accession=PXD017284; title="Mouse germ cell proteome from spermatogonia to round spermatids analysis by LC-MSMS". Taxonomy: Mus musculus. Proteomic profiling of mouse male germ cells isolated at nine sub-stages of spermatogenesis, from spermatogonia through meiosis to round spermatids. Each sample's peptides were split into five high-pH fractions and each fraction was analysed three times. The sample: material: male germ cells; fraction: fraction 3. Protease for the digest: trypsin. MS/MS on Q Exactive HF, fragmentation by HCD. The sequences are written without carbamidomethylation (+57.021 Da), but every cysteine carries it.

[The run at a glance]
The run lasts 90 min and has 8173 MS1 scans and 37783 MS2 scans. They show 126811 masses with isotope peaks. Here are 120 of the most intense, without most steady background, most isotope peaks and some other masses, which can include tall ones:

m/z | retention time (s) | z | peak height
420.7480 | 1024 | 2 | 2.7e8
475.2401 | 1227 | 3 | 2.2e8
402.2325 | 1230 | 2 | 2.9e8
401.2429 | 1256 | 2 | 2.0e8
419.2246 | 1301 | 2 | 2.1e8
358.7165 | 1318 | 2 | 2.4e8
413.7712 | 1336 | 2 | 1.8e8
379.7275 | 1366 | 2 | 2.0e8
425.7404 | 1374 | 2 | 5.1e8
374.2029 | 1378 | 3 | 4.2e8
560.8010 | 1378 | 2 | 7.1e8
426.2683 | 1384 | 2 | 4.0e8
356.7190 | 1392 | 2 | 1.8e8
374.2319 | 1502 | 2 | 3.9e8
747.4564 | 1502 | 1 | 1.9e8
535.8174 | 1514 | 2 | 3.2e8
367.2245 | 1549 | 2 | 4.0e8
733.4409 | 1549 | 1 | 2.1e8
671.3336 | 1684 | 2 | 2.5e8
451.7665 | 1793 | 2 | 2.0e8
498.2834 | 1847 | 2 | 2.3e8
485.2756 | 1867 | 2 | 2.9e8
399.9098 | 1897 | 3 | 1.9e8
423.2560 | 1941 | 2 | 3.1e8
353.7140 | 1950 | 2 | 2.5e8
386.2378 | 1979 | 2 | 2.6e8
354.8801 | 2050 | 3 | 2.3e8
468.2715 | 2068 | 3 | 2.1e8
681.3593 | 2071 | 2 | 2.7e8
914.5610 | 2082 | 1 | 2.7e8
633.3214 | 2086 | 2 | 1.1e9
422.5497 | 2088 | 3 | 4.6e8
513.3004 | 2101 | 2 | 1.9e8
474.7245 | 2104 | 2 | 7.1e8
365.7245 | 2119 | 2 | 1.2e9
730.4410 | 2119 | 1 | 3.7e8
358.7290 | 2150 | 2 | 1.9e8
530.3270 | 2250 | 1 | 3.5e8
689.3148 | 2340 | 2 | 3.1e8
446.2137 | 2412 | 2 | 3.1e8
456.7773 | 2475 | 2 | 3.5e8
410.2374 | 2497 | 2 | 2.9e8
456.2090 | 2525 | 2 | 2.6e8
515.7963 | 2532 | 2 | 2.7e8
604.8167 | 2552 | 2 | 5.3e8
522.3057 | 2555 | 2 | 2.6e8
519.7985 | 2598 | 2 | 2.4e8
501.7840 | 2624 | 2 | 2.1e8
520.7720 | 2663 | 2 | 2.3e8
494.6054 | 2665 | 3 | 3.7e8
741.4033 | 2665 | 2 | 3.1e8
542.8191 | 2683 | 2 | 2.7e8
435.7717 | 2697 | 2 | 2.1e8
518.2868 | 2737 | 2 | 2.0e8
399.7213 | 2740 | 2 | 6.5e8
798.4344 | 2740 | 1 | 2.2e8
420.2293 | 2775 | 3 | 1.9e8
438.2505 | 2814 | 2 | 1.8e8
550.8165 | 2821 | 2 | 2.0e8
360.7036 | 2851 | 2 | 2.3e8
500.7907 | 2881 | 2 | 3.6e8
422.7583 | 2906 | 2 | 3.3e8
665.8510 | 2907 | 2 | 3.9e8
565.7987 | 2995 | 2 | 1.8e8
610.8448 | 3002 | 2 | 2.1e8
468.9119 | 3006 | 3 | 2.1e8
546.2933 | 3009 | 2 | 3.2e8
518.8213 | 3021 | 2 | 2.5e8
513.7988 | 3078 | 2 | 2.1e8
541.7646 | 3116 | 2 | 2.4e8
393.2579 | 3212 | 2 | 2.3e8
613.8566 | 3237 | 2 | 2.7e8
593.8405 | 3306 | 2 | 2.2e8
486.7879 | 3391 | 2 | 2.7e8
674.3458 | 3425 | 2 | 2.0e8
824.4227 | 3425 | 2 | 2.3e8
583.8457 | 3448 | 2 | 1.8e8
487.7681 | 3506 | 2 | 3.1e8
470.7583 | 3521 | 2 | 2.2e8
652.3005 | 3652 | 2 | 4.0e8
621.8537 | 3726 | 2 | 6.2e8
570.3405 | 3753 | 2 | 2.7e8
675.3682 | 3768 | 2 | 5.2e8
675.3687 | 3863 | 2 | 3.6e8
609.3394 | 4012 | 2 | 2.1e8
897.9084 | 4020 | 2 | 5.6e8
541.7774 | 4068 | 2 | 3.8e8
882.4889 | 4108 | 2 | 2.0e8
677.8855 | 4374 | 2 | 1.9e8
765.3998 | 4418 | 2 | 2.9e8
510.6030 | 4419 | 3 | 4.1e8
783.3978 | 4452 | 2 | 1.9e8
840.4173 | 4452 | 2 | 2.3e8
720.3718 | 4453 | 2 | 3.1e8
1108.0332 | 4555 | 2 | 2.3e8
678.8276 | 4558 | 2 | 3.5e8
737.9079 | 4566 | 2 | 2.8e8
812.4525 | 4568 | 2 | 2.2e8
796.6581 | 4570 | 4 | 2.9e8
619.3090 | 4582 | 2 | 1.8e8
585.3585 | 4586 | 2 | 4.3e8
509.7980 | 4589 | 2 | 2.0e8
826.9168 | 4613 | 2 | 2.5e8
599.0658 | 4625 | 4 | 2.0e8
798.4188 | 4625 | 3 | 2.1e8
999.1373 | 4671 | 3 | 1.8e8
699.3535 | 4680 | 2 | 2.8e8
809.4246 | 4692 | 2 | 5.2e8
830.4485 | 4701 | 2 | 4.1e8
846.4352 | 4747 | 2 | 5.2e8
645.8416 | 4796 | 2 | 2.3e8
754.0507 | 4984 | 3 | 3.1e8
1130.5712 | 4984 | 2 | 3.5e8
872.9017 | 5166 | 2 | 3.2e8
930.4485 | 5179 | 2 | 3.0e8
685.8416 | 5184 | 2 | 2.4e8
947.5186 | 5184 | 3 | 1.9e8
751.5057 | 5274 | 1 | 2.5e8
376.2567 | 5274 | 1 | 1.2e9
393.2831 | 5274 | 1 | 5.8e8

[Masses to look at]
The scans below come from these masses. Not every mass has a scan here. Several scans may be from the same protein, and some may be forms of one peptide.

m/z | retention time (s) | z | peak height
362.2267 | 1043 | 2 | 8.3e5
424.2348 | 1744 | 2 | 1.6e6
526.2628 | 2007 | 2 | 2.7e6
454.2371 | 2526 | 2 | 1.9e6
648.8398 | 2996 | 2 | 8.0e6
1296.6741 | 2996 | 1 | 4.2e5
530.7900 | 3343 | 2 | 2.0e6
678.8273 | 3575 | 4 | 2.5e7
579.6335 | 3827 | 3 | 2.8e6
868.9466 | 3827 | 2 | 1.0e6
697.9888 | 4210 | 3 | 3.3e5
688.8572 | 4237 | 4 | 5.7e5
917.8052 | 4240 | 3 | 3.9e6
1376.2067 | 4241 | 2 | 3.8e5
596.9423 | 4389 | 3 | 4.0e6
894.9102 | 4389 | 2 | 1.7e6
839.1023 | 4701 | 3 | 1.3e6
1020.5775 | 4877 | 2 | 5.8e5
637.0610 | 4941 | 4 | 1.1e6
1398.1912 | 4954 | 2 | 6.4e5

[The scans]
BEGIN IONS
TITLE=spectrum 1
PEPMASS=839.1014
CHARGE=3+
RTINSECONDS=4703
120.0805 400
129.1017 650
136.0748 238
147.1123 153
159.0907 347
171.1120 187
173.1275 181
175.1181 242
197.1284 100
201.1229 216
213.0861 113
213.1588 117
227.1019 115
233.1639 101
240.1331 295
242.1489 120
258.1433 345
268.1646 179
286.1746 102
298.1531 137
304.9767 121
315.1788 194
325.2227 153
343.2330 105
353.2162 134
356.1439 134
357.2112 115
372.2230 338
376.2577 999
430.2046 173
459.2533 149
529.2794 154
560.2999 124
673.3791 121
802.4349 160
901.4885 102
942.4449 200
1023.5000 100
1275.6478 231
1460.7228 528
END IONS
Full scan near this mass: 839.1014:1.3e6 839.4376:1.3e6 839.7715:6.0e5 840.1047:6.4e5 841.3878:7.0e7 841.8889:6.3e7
Identified fragments: {"y1-H2O": 129.1017, "y14": 1460.7228, "imm. F": 120.0805, "imm. W": 159.0907, "b3": 258.1433, "y4": 372.2230, "b3-H2O": 240.1331, "internal-SL": 201.1229, "internal-WK": 315.1788, "b2": 171.1120, "internal-SL-CO": 173.1275, "y8": 802.4349, "y1": 147.1123, "y5": 459.2533, "internal-PEE": 356.1439, "b4-H2O": 353.2162, "y6": 560.2999, "y7": 673.3791, "internal-VAA": 242.1489, "internal-LV": 213.1588, "internal-GSLV": 357.2112, "internal-PE": 227.1019, "y9": 901.4885, "y19^2": 1023.5000}
Peptide call: LGSLVAAEWKPEEGFVELTSPAGK
Reliability: strong, 90%
Lower-ranked matches: none found
From: tRNA-splicing endonuclease subunit Sen54 (Tsen54, Q8C2A2)

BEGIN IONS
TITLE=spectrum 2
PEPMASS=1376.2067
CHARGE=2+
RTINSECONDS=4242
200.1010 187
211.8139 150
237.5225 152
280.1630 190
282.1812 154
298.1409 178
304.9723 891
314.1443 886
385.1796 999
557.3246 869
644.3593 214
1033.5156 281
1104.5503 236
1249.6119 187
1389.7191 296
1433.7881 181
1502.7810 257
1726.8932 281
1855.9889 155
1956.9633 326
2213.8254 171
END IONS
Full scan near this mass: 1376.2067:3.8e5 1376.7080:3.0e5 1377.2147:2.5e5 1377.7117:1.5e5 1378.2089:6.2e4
Identified fragments: {"b4": 385.1796, "b3": 314.1443, "y5": 557.3246, "y19": 1956.9633, "y14": 1389.7191, "y10": 1033.5156, "y17": 1726.8932, "y15": 1502.7810, "y11": 1104.5503, "y6": 644.3593, "internal-AQ": 200.1010, "b12": 1249.6119, "internal-PEA": 298.1409, "internal-APL": 282.1812}
Peptide call: NAQAPLSLTESHLATLASSSQSPEAIK
Reliability: strong, 90%
Lower-ranked matches: none found
From: Dual E2 ubiquitin-conjugating enzyme/E3 ubiquitin-protein ligase BIRC6 (Birc6, O88738)

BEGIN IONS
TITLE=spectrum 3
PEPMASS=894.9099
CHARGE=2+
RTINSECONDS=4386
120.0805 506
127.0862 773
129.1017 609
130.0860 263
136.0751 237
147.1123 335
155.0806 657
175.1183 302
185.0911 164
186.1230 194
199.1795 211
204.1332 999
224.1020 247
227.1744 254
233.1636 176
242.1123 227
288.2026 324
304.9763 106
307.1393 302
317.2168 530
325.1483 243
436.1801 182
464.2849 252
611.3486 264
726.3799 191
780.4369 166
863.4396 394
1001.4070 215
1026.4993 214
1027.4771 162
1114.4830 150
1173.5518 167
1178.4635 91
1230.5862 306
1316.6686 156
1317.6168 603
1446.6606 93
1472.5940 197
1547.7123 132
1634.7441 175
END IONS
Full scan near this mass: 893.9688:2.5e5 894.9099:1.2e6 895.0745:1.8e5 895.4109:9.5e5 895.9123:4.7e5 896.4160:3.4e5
Identified fragments: {"y2": 204.1332, "a2": 127.0862, "b2": 155.0806, "y1-H2O": 129.1017, "y11": 1317.6168, "y3": 317.2168, "imm. F": 120.0805, "y7": 863.4396, "y1": 147.1123, "y10": 1230.5862, "y5": 611.3486, "y1-NH3": 130.0860, "y4": 464.2849, "b3-H2O": 224.1020, "b4-H2O": 325.1483, "imm. Y": 136.0751, "b3": 242.1123, "y8": 1026.4993, "b13": 1472.5940, "y2-H2O": 186.1230, "y6": 726.3799, "y14": 1634.7441, "y9": 1173.5518, "internal-PS": 185.0911, "y13": 1547.7123, "y12": 1446.6606, "b11": 1178.4635}
Peptide call: GPSTESGFYHDFFLGK
Reliability: very strong, 99%
Lower-ranked matches: none found
From: Threonine--tRNA ligase, mitochondrial (Tars2, Q3UQ84)

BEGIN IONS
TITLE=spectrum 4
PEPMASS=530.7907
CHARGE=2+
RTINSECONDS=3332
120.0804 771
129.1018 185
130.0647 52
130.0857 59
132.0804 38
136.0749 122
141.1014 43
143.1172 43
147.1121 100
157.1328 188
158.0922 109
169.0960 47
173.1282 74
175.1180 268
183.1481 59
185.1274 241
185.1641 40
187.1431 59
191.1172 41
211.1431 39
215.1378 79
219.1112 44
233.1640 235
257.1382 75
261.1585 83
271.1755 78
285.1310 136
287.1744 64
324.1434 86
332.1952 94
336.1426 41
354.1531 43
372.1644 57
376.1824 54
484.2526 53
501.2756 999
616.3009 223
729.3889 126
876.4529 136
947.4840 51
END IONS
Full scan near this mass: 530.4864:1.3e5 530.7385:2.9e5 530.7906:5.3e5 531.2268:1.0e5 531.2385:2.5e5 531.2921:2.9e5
Identified fragments: {"y5": 501.2756, "imm. F": 120.0804, "y1": 175.1180, "b2": 185.1274, "internal-FI-CO": 233.1640, "y6": 616.3009, "a2": 157.1328, "y8": 876.4529, "y7": 729.3889, "y1-NH3": 158.0922, "b3": 332.1952, "internal-FI": 261.1585, "internal-FID": 376.1824, "y5-NH3": 484.2526, "y9": 947.4840, "internal-PA": 169.0960, "internal-AF": 219.1112, "internal-PA-CO": 141.1014, "internal-AF-CO": 191.1172}
Peptide call: LAFIDPATGR
Reliability: very strong, 99%
Lower-ranked matches: none found
From: Bromodomain and WD repeat-containing protein 1 (Brwd1, Q921C3)

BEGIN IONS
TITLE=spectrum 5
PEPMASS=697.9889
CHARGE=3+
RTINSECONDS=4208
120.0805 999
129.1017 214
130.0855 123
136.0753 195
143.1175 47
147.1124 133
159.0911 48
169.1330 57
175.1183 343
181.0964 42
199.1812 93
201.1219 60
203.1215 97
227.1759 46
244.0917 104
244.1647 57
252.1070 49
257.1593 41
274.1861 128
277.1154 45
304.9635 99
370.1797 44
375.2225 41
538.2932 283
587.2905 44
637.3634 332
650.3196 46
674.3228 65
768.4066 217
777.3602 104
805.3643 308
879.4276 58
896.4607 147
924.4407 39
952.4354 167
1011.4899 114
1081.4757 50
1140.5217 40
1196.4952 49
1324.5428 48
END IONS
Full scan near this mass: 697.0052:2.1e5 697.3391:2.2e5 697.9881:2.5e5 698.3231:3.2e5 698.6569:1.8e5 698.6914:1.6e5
Identified fragments: {"imm. F": 120.0805, "y1": 175.1183, "y5": 637.3634, "b7": 805.3643, "y4": 538.2932, "y6": 768.4066, "imm. Y": 136.0753, "b8": 952.4354, "y7": 896.4607, "y2": 274.1861, "y8": 1011.4899, "internal-DQ": 244.0917, "b6": 674.3228, "internal-TV": 201.1219, "y7-NH3": 879.4276, "b9": 1081.4757, "b10": 1196.4952, "b11": 1324.5428, "internal-FE": 277.1154, "b5": 587.2905, "y2-NH3": 257.1593, "y9": 1140.5217, "a8": 924.4407}
Peptide call: FARPDSMFEDQMVYTVR
Reliability: very strong, 99%
Lower-ranked matches: none found
From: Amidophosphoribosyltransferase (Ppat, Q8CIH9)

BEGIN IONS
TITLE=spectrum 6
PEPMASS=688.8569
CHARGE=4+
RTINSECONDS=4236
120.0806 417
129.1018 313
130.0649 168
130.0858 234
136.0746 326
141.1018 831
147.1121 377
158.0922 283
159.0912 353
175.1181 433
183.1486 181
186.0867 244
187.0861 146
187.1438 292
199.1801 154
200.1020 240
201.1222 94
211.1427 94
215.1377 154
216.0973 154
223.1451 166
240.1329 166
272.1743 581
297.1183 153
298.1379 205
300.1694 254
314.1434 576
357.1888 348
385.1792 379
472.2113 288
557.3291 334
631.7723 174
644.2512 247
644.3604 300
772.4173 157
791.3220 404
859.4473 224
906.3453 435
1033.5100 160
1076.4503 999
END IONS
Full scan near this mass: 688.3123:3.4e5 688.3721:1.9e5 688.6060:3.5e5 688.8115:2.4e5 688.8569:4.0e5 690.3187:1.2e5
Identified fragments: {"b3": 314.1434, "b4": 385.1792, "y1": 147.1121, "a4": 357.1888, "y5": 557.3291, "y1-H2O": 129.1018, "y6": 644.3604, "a2": 158.0922, "b2": 186.0867, "y1-NH3": 130.0858, "y8": 859.4473, "internal-PEA": 298.1379, "y10": 1033.5100, "y7": 772.4173, "b3-NH3": 297.1183}
Peptide call: NAQAPLSLTESHLATLASSSQSPEAIK at M+1
Reliability: strong, 90%
Lower-ranked matches: none found
From: Dual E2 ubiquitin-conjugating enzyme/E3 ubiquitin-protein ligase BIRC6 (Birc6, O88738)

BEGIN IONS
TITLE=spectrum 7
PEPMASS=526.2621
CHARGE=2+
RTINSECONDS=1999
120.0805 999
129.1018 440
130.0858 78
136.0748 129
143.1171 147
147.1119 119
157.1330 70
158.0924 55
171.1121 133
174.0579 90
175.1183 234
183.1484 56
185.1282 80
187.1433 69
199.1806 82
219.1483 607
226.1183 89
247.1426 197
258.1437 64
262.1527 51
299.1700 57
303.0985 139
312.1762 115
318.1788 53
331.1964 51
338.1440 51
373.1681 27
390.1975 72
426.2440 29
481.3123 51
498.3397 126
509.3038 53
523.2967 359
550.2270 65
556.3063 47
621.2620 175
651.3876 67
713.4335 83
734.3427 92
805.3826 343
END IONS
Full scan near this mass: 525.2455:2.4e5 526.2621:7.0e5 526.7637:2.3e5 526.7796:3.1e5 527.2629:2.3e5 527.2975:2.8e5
Identified fragments: {"imm. F": 120.0805, "a2": 219.1483, "y1-H2O": 129.1018, "y7": 805.3826, "b2": 247.1426, "y5": 621.2620, "internal-VA-CO": 143.1171, "internal-VA": 171.1121, "y1": 147.1119, "y6": 734.3427, "internal-AL": 185.1282, "y1-NH3": 130.0858, "y3": 390.1975, "internal-AL-CO": 157.1330, "y4": 550.2270, "y2-H2O": 258.1437, "b3": 318.1788, "y3-NH3": 373.1681}
Peptide call: FVALACNEK
Reliability: very strong, 99%
Lower-ranked matches: none found
From: Isoform ICAD-S of DNA fragmentation factor subunit alpha (Dffa, O54786-2) (or a close relative)

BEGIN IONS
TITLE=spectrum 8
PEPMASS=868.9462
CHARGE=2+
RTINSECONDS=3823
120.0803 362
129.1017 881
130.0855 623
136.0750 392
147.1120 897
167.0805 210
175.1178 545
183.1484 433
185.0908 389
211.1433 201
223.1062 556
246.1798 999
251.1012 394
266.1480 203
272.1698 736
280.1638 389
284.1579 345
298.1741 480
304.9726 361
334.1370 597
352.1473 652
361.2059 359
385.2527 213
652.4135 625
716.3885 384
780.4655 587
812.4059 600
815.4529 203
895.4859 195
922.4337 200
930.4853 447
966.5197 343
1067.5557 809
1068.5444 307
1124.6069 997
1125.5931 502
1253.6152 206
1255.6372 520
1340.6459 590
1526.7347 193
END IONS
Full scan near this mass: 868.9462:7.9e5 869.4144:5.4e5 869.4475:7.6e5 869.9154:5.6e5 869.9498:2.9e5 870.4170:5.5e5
Identified fragments: {"y2": 246.1798, "y1": 147.1120, "y1-H2O": 129.1017, "y10": 1067.5557, "y1-NH3": 130.0855, "y15^2": 812.4059, "y12": 1340.6459, "b3": 298.1741, "y9": 930.4853, "a2": 183.1484, "internal-PS": 185.0908, "b3-H2O": 280.1638, "y7": 716.3885, "y3": 361.2059, "internal-PSV": 284.1579, "internal-PS-H2O": 167.0805, "y11": 1253.6152, "internal-PSV-H2O": 266.1480, "y8": 815.4529, "b2": 211.1433, "b8": 922.4337, "y14": 1526.7347}
Peptide call: IPSVSWHDVGGLQDVK
Reliability: very strong, 99%
Lower-ranked matches: none found
From: Peroxisomal ATPase PEX6 (Pex6, Q99LC9)
Further peaks fit a co-eluting peptide: SYTMMGTADQPGLIPR, 2+, precursor 869.41. Ions: y1 175.1178, b2 251.1012, y2 272.1698, b3 352.1473, y3 385.2527, y6 652.4135, y7 780.4655, y12 1255.6372

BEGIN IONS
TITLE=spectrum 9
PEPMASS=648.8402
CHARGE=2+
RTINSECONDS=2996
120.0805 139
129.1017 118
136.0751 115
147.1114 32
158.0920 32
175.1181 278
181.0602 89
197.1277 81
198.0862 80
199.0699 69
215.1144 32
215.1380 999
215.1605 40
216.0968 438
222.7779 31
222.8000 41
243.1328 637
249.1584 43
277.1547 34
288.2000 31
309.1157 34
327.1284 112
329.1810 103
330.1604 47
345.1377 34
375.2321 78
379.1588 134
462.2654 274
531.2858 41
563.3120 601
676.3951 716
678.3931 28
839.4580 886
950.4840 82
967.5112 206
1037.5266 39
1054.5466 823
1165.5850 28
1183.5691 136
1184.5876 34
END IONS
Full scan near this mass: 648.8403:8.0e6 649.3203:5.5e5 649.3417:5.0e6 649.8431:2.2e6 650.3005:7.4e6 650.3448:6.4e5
Identified fragments: {"a2": 215.1380, "y7": 839.4580, "y9": 1054.5466, "y6": 676.3951, "b2": 243.1328, "y5": 563.3120, "internal-SQ": 216.0968, "y1": 175.1181, "y4": 462.2654, "y8": 967.5112, "internal-SQY": 379.1588, "imm. Y": 136.0751, "internal-ESQ-H2O": 327.1284, "y8-NH3": 950.4840, "internal-SQ-H2O": 198.0862, "y3": 375.2321, "b3": 330.1604, "internal-YL-CO": 249.1584, "y9-NH3": 1037.5266, "internal-ESQ": 345.1377, "internal-YL": 277.1547, "y1-NH3": 158.0920, "y2": 288.2000, "y10-H2O": 1165.5850}
Peptide call: LESQYLTSSLR
Reliability: very strong, 99%
Lower-ranked matches: none found
From: Phosphatidylinositol-3,5-bisphosphate 3-phosphatase MTMR3 (Mtmr3, Q8K296)

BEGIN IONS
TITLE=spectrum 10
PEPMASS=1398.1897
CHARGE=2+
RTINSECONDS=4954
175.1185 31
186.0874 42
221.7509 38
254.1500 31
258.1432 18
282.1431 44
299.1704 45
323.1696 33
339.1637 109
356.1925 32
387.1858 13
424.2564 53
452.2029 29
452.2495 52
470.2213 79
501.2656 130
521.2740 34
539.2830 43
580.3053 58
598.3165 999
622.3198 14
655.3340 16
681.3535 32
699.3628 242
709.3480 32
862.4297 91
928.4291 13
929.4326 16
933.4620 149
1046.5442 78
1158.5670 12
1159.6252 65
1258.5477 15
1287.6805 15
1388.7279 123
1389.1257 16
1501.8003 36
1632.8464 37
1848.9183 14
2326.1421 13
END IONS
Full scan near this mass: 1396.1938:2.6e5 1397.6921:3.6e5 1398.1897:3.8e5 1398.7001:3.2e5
Identified fragments: {"y5": 598.3165, "y6": 699.3628, "y8": 933.4620, "y4": 501.2656, "y12": 1388.7279, "b4-NH3": 339.1637, "y7": 862.4297, "y9": 1046.5442, "y10": 1159.6252, "y5-H2O": 580.3053, "b5-NH3": 452.2495, "b3": 299.1704, "b3-NH3": 282.1431, "b6-NH3": 539.2830, "b2": 186.0874, "y14": 1632.8464, "y13": 1501.8003, "internal-PPQ": 323.1696, "b4": 356.1925, "y6-H2O": 681.3535, "y2-H2O": 258.1432, "b10-NH3": 929.4326, "y11": 1287.6805, "y16": 1848.9183, "y21": 2326.1421, "b10-H2O": 928.4291, "y3-NH3": 387.1858}
Peptide call: QGIGLSTSSDSEMITQLLAYTPPQEK at M+1
Reliability: very strong, 99%
Lower-ranked matches: none found
From: Amidophosphoribosyltransferase (Ppat, Q8CIH9)

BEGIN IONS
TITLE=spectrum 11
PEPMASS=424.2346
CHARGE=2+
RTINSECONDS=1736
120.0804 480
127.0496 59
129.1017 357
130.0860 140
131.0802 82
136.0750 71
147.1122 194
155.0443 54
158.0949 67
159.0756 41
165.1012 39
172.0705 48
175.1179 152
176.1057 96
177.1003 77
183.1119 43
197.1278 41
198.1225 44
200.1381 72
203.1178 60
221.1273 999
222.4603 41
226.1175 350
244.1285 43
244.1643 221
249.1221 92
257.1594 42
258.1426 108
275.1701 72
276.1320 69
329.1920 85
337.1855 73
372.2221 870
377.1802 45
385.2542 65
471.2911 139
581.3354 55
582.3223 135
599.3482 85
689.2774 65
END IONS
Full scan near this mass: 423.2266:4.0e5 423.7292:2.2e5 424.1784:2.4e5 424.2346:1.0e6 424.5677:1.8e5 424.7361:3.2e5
Identified fragments: {"a2": 221.1273, "y3": 372.2221, "imm. F": 120.0804, "y1-H2O": 129.1017, "internal-PQ": 226.1175, "y1": 147.1122, "y1-NH3": 130.0860, "y4": 471.2911, "y5-NH3": 582.3223, "y2-NH3": 258.1426, "b2": 249.1221, "y5": 599.3482, "y2": 275.1701, "internal-FQ": 276.1320, "b3": 377.1802, "internal-PQ-CO": 198.1225, "y2-H2O": 257.1594, "internal-VP": 197.1278}
Peptide call: TFQVPQK
Reliability: very strong, 99%
Lower-ranked matches: none found
From: Bromodomain and WD repeat-containing protein 1 (Brwd1, Q921C3)

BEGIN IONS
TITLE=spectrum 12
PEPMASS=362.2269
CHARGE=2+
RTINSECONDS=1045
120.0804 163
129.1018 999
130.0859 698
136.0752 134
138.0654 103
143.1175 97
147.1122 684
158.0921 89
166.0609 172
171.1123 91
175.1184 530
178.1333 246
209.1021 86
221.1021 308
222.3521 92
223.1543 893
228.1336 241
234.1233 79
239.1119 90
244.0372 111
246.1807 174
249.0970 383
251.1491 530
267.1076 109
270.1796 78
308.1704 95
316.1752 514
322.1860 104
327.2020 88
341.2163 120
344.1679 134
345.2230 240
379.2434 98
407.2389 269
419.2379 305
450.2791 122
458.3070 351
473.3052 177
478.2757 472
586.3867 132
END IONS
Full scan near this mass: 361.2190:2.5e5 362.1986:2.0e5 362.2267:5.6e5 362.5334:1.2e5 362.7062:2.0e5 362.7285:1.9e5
Identified fragments: {"a2": 129.1018, "y1-NH3": 130.0859, "y1": 147.1122, "b5": 478.2757, "b4": 407.2389, "y2": 246.1807, "a5": 450.2791, "internal-LHA": 322.1860, "a4": 379.2434, "internal-HAV": 308.1704, "b3": 270.1796}
Peptide call: GVLHAVK
Reliability: weak, 50%
Lower-ranked matches: none found
From: Enolase 1 (ENO1, P00924, Saccharomyces cerevisiae), a common contaminant, if the peptide is right

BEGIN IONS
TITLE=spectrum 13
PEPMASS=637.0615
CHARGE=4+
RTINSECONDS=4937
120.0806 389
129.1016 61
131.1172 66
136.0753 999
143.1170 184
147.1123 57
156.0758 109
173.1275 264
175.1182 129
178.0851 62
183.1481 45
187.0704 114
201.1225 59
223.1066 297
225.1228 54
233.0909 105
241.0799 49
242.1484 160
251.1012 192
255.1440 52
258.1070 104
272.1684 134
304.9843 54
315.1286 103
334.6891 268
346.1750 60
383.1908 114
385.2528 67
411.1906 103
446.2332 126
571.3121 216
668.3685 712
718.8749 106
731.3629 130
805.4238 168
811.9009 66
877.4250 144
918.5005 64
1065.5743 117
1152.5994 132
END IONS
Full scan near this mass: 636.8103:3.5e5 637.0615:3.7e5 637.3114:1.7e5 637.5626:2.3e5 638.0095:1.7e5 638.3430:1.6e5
Identified fragments: -
Peptide call: unknown

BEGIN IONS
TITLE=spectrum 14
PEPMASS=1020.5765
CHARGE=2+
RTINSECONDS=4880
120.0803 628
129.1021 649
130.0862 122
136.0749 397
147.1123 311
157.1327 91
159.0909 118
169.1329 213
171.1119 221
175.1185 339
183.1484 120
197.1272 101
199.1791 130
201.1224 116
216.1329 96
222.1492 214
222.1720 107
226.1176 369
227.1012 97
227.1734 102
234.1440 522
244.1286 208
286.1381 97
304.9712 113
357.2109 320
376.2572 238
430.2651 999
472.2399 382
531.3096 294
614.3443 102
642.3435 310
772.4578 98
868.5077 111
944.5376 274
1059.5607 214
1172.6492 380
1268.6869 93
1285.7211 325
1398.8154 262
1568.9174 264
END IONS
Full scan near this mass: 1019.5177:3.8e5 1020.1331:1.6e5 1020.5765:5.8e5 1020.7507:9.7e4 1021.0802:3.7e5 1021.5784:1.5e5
Identified fragments: {"y4": 430.2651, "y1-H2O": 129.1021, "y2": 234.1440, "b4": 472.2399, "y11": 1172.6492, "b2-H2O": 226.1176, "y12": 1285.7211, "b3": 357.2109, "y1": 147.1123, "b6": 642.3435, "y5": 531.3096, "y9": 944.5376, "y15": 1568.9174, "y13": 1398.8154, "internal-GI": 171.1119, "y10": 1059.5607, "internal-PV-CO": 169.1329, "b2": 244.1286, "internal-IL-CO": 199.1791, "y1-NH3": 130.0862, "b8": 868.5077, "internal-IL": 227.1734, "a6": 614.3443, "internal-PV": 197.1272, "y7": 772.4578, "b2-NH3": 227.1012, "internal-LN[+0.9840]G": 286.1381, "a2": 216.1329}
Peptide call: KDLN[+0.9840]GILLLDTALQTPVSK
Reliability: very strong, 99%
Lower-ranked matches: none found
From: Dual E2 ubiquitin-conjugating enzyme/E3 ubiquitin-protein ligase BIRC6 (Birc6, O88738)

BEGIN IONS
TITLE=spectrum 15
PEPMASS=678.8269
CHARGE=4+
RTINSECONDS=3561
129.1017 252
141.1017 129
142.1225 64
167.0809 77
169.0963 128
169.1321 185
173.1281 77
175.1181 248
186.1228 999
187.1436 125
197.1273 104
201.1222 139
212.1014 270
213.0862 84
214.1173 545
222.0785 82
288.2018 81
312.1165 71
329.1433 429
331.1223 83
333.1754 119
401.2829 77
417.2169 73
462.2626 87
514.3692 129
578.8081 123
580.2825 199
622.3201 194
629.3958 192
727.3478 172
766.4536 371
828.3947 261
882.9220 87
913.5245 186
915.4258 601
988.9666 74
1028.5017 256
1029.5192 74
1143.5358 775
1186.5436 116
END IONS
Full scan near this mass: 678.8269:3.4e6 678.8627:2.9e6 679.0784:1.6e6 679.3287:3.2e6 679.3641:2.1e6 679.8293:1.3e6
Identified fragments: {"y19^2": 1143.5358, "b10-NH3": 1028.5017, "y1": 175.1181, "a2": 187.1436, "y9": 1186.5436, "b2-H2O": 197.1273, "y14^2": 882.9220, "y4": 462.2626}
Peptide call: LTDPVPNPNPHESKPWYYDSLSR
Reliability: weak, 60%
Lower-ranked matches: none found
From: 1-phosphatidylinositol 4,5-bisphosphate phosphodiesterase gamma-2 (Plcg2, Q8CIH5), if the peptide is right

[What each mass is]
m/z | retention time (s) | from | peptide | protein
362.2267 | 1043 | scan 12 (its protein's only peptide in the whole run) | GVLHAVK (only a guess) | ENO1 of Saccharomyces cerevisiae, a contaminant, if the peptide is right (rests on one peptide)
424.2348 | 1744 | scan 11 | TFQVPQK | Brwd1
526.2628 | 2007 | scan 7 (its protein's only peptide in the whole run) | FVALACNEK | Dffa (or a close relative) (rests on one peptide)
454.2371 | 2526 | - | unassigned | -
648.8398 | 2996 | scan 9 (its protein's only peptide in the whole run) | LESQYLTSSLR | Mtmr3 (rests on one peptide)
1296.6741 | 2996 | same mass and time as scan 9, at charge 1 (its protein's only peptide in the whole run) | LESQYLTSSLR | Mtmr3 (rests on one peptide)
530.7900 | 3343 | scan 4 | LAFIDPATGR | Brwd1
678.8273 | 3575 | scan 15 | LTDPVPNPNPHESKPWYYDSLSR (uncertain) | Plcg2, if the peptide is right
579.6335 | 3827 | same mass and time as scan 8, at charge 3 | IPSVSWHDVGGLQDVK | Pex6
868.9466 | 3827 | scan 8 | IPSVSWHDVGGLQDVK | Pex6
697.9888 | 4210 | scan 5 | FARPDSMFEDQMVYTVR | Ppat
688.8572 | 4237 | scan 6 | NAQAPLSLTESHLATLASSSQSPEAIK at M+1 | Birc6
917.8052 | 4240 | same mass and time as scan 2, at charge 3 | NAQAPLSLTESHLATLASSSQSPEAIK | Birc6
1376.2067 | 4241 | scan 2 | NAQAPLSLTESHLATLASSSQSPEAIK | Birc6
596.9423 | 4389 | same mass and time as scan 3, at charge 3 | GPSTESGFYHDFFLGK | Tars2
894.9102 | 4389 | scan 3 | GPSTESGFYHDFFLGK | Tars2
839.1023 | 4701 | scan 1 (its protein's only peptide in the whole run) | LGSLVAAEWKPEEGFVELTSPAGK | Tsen54 (rests on one peptide)
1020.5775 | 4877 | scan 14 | KDLN[+0.9840]GILLLDTALQTPVSK | Birc6
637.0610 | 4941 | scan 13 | unassigned | -
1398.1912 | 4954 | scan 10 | QGIGLSTSSDSEMITQLLAYTPPQEK at M+1 | Ppat

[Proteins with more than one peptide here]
- Scans 2, 6 and 14: 2 peptides of Dual E2 ubiquitin-conjugating enzyme/E3 ubiquitin-protein ligase BIRC6 (Birc6, O88738). These scans cover residues 141-159 and 3621-3647 of its 4882 residues.
- Scans 4 and 11: 2 peptides of Bromodomain and WD repeat-containing protein 1 (Brwd1, Q921C3). These scans cover residues 778-784 and 1025-1034 of its 2304 residues.
- Scans 5 and 10: 2 peptides of Amidophosphoribosyltransferase (Ppat, Q8CIH9). These scans cover residues 138-163 and 287-303 of its 517 residues.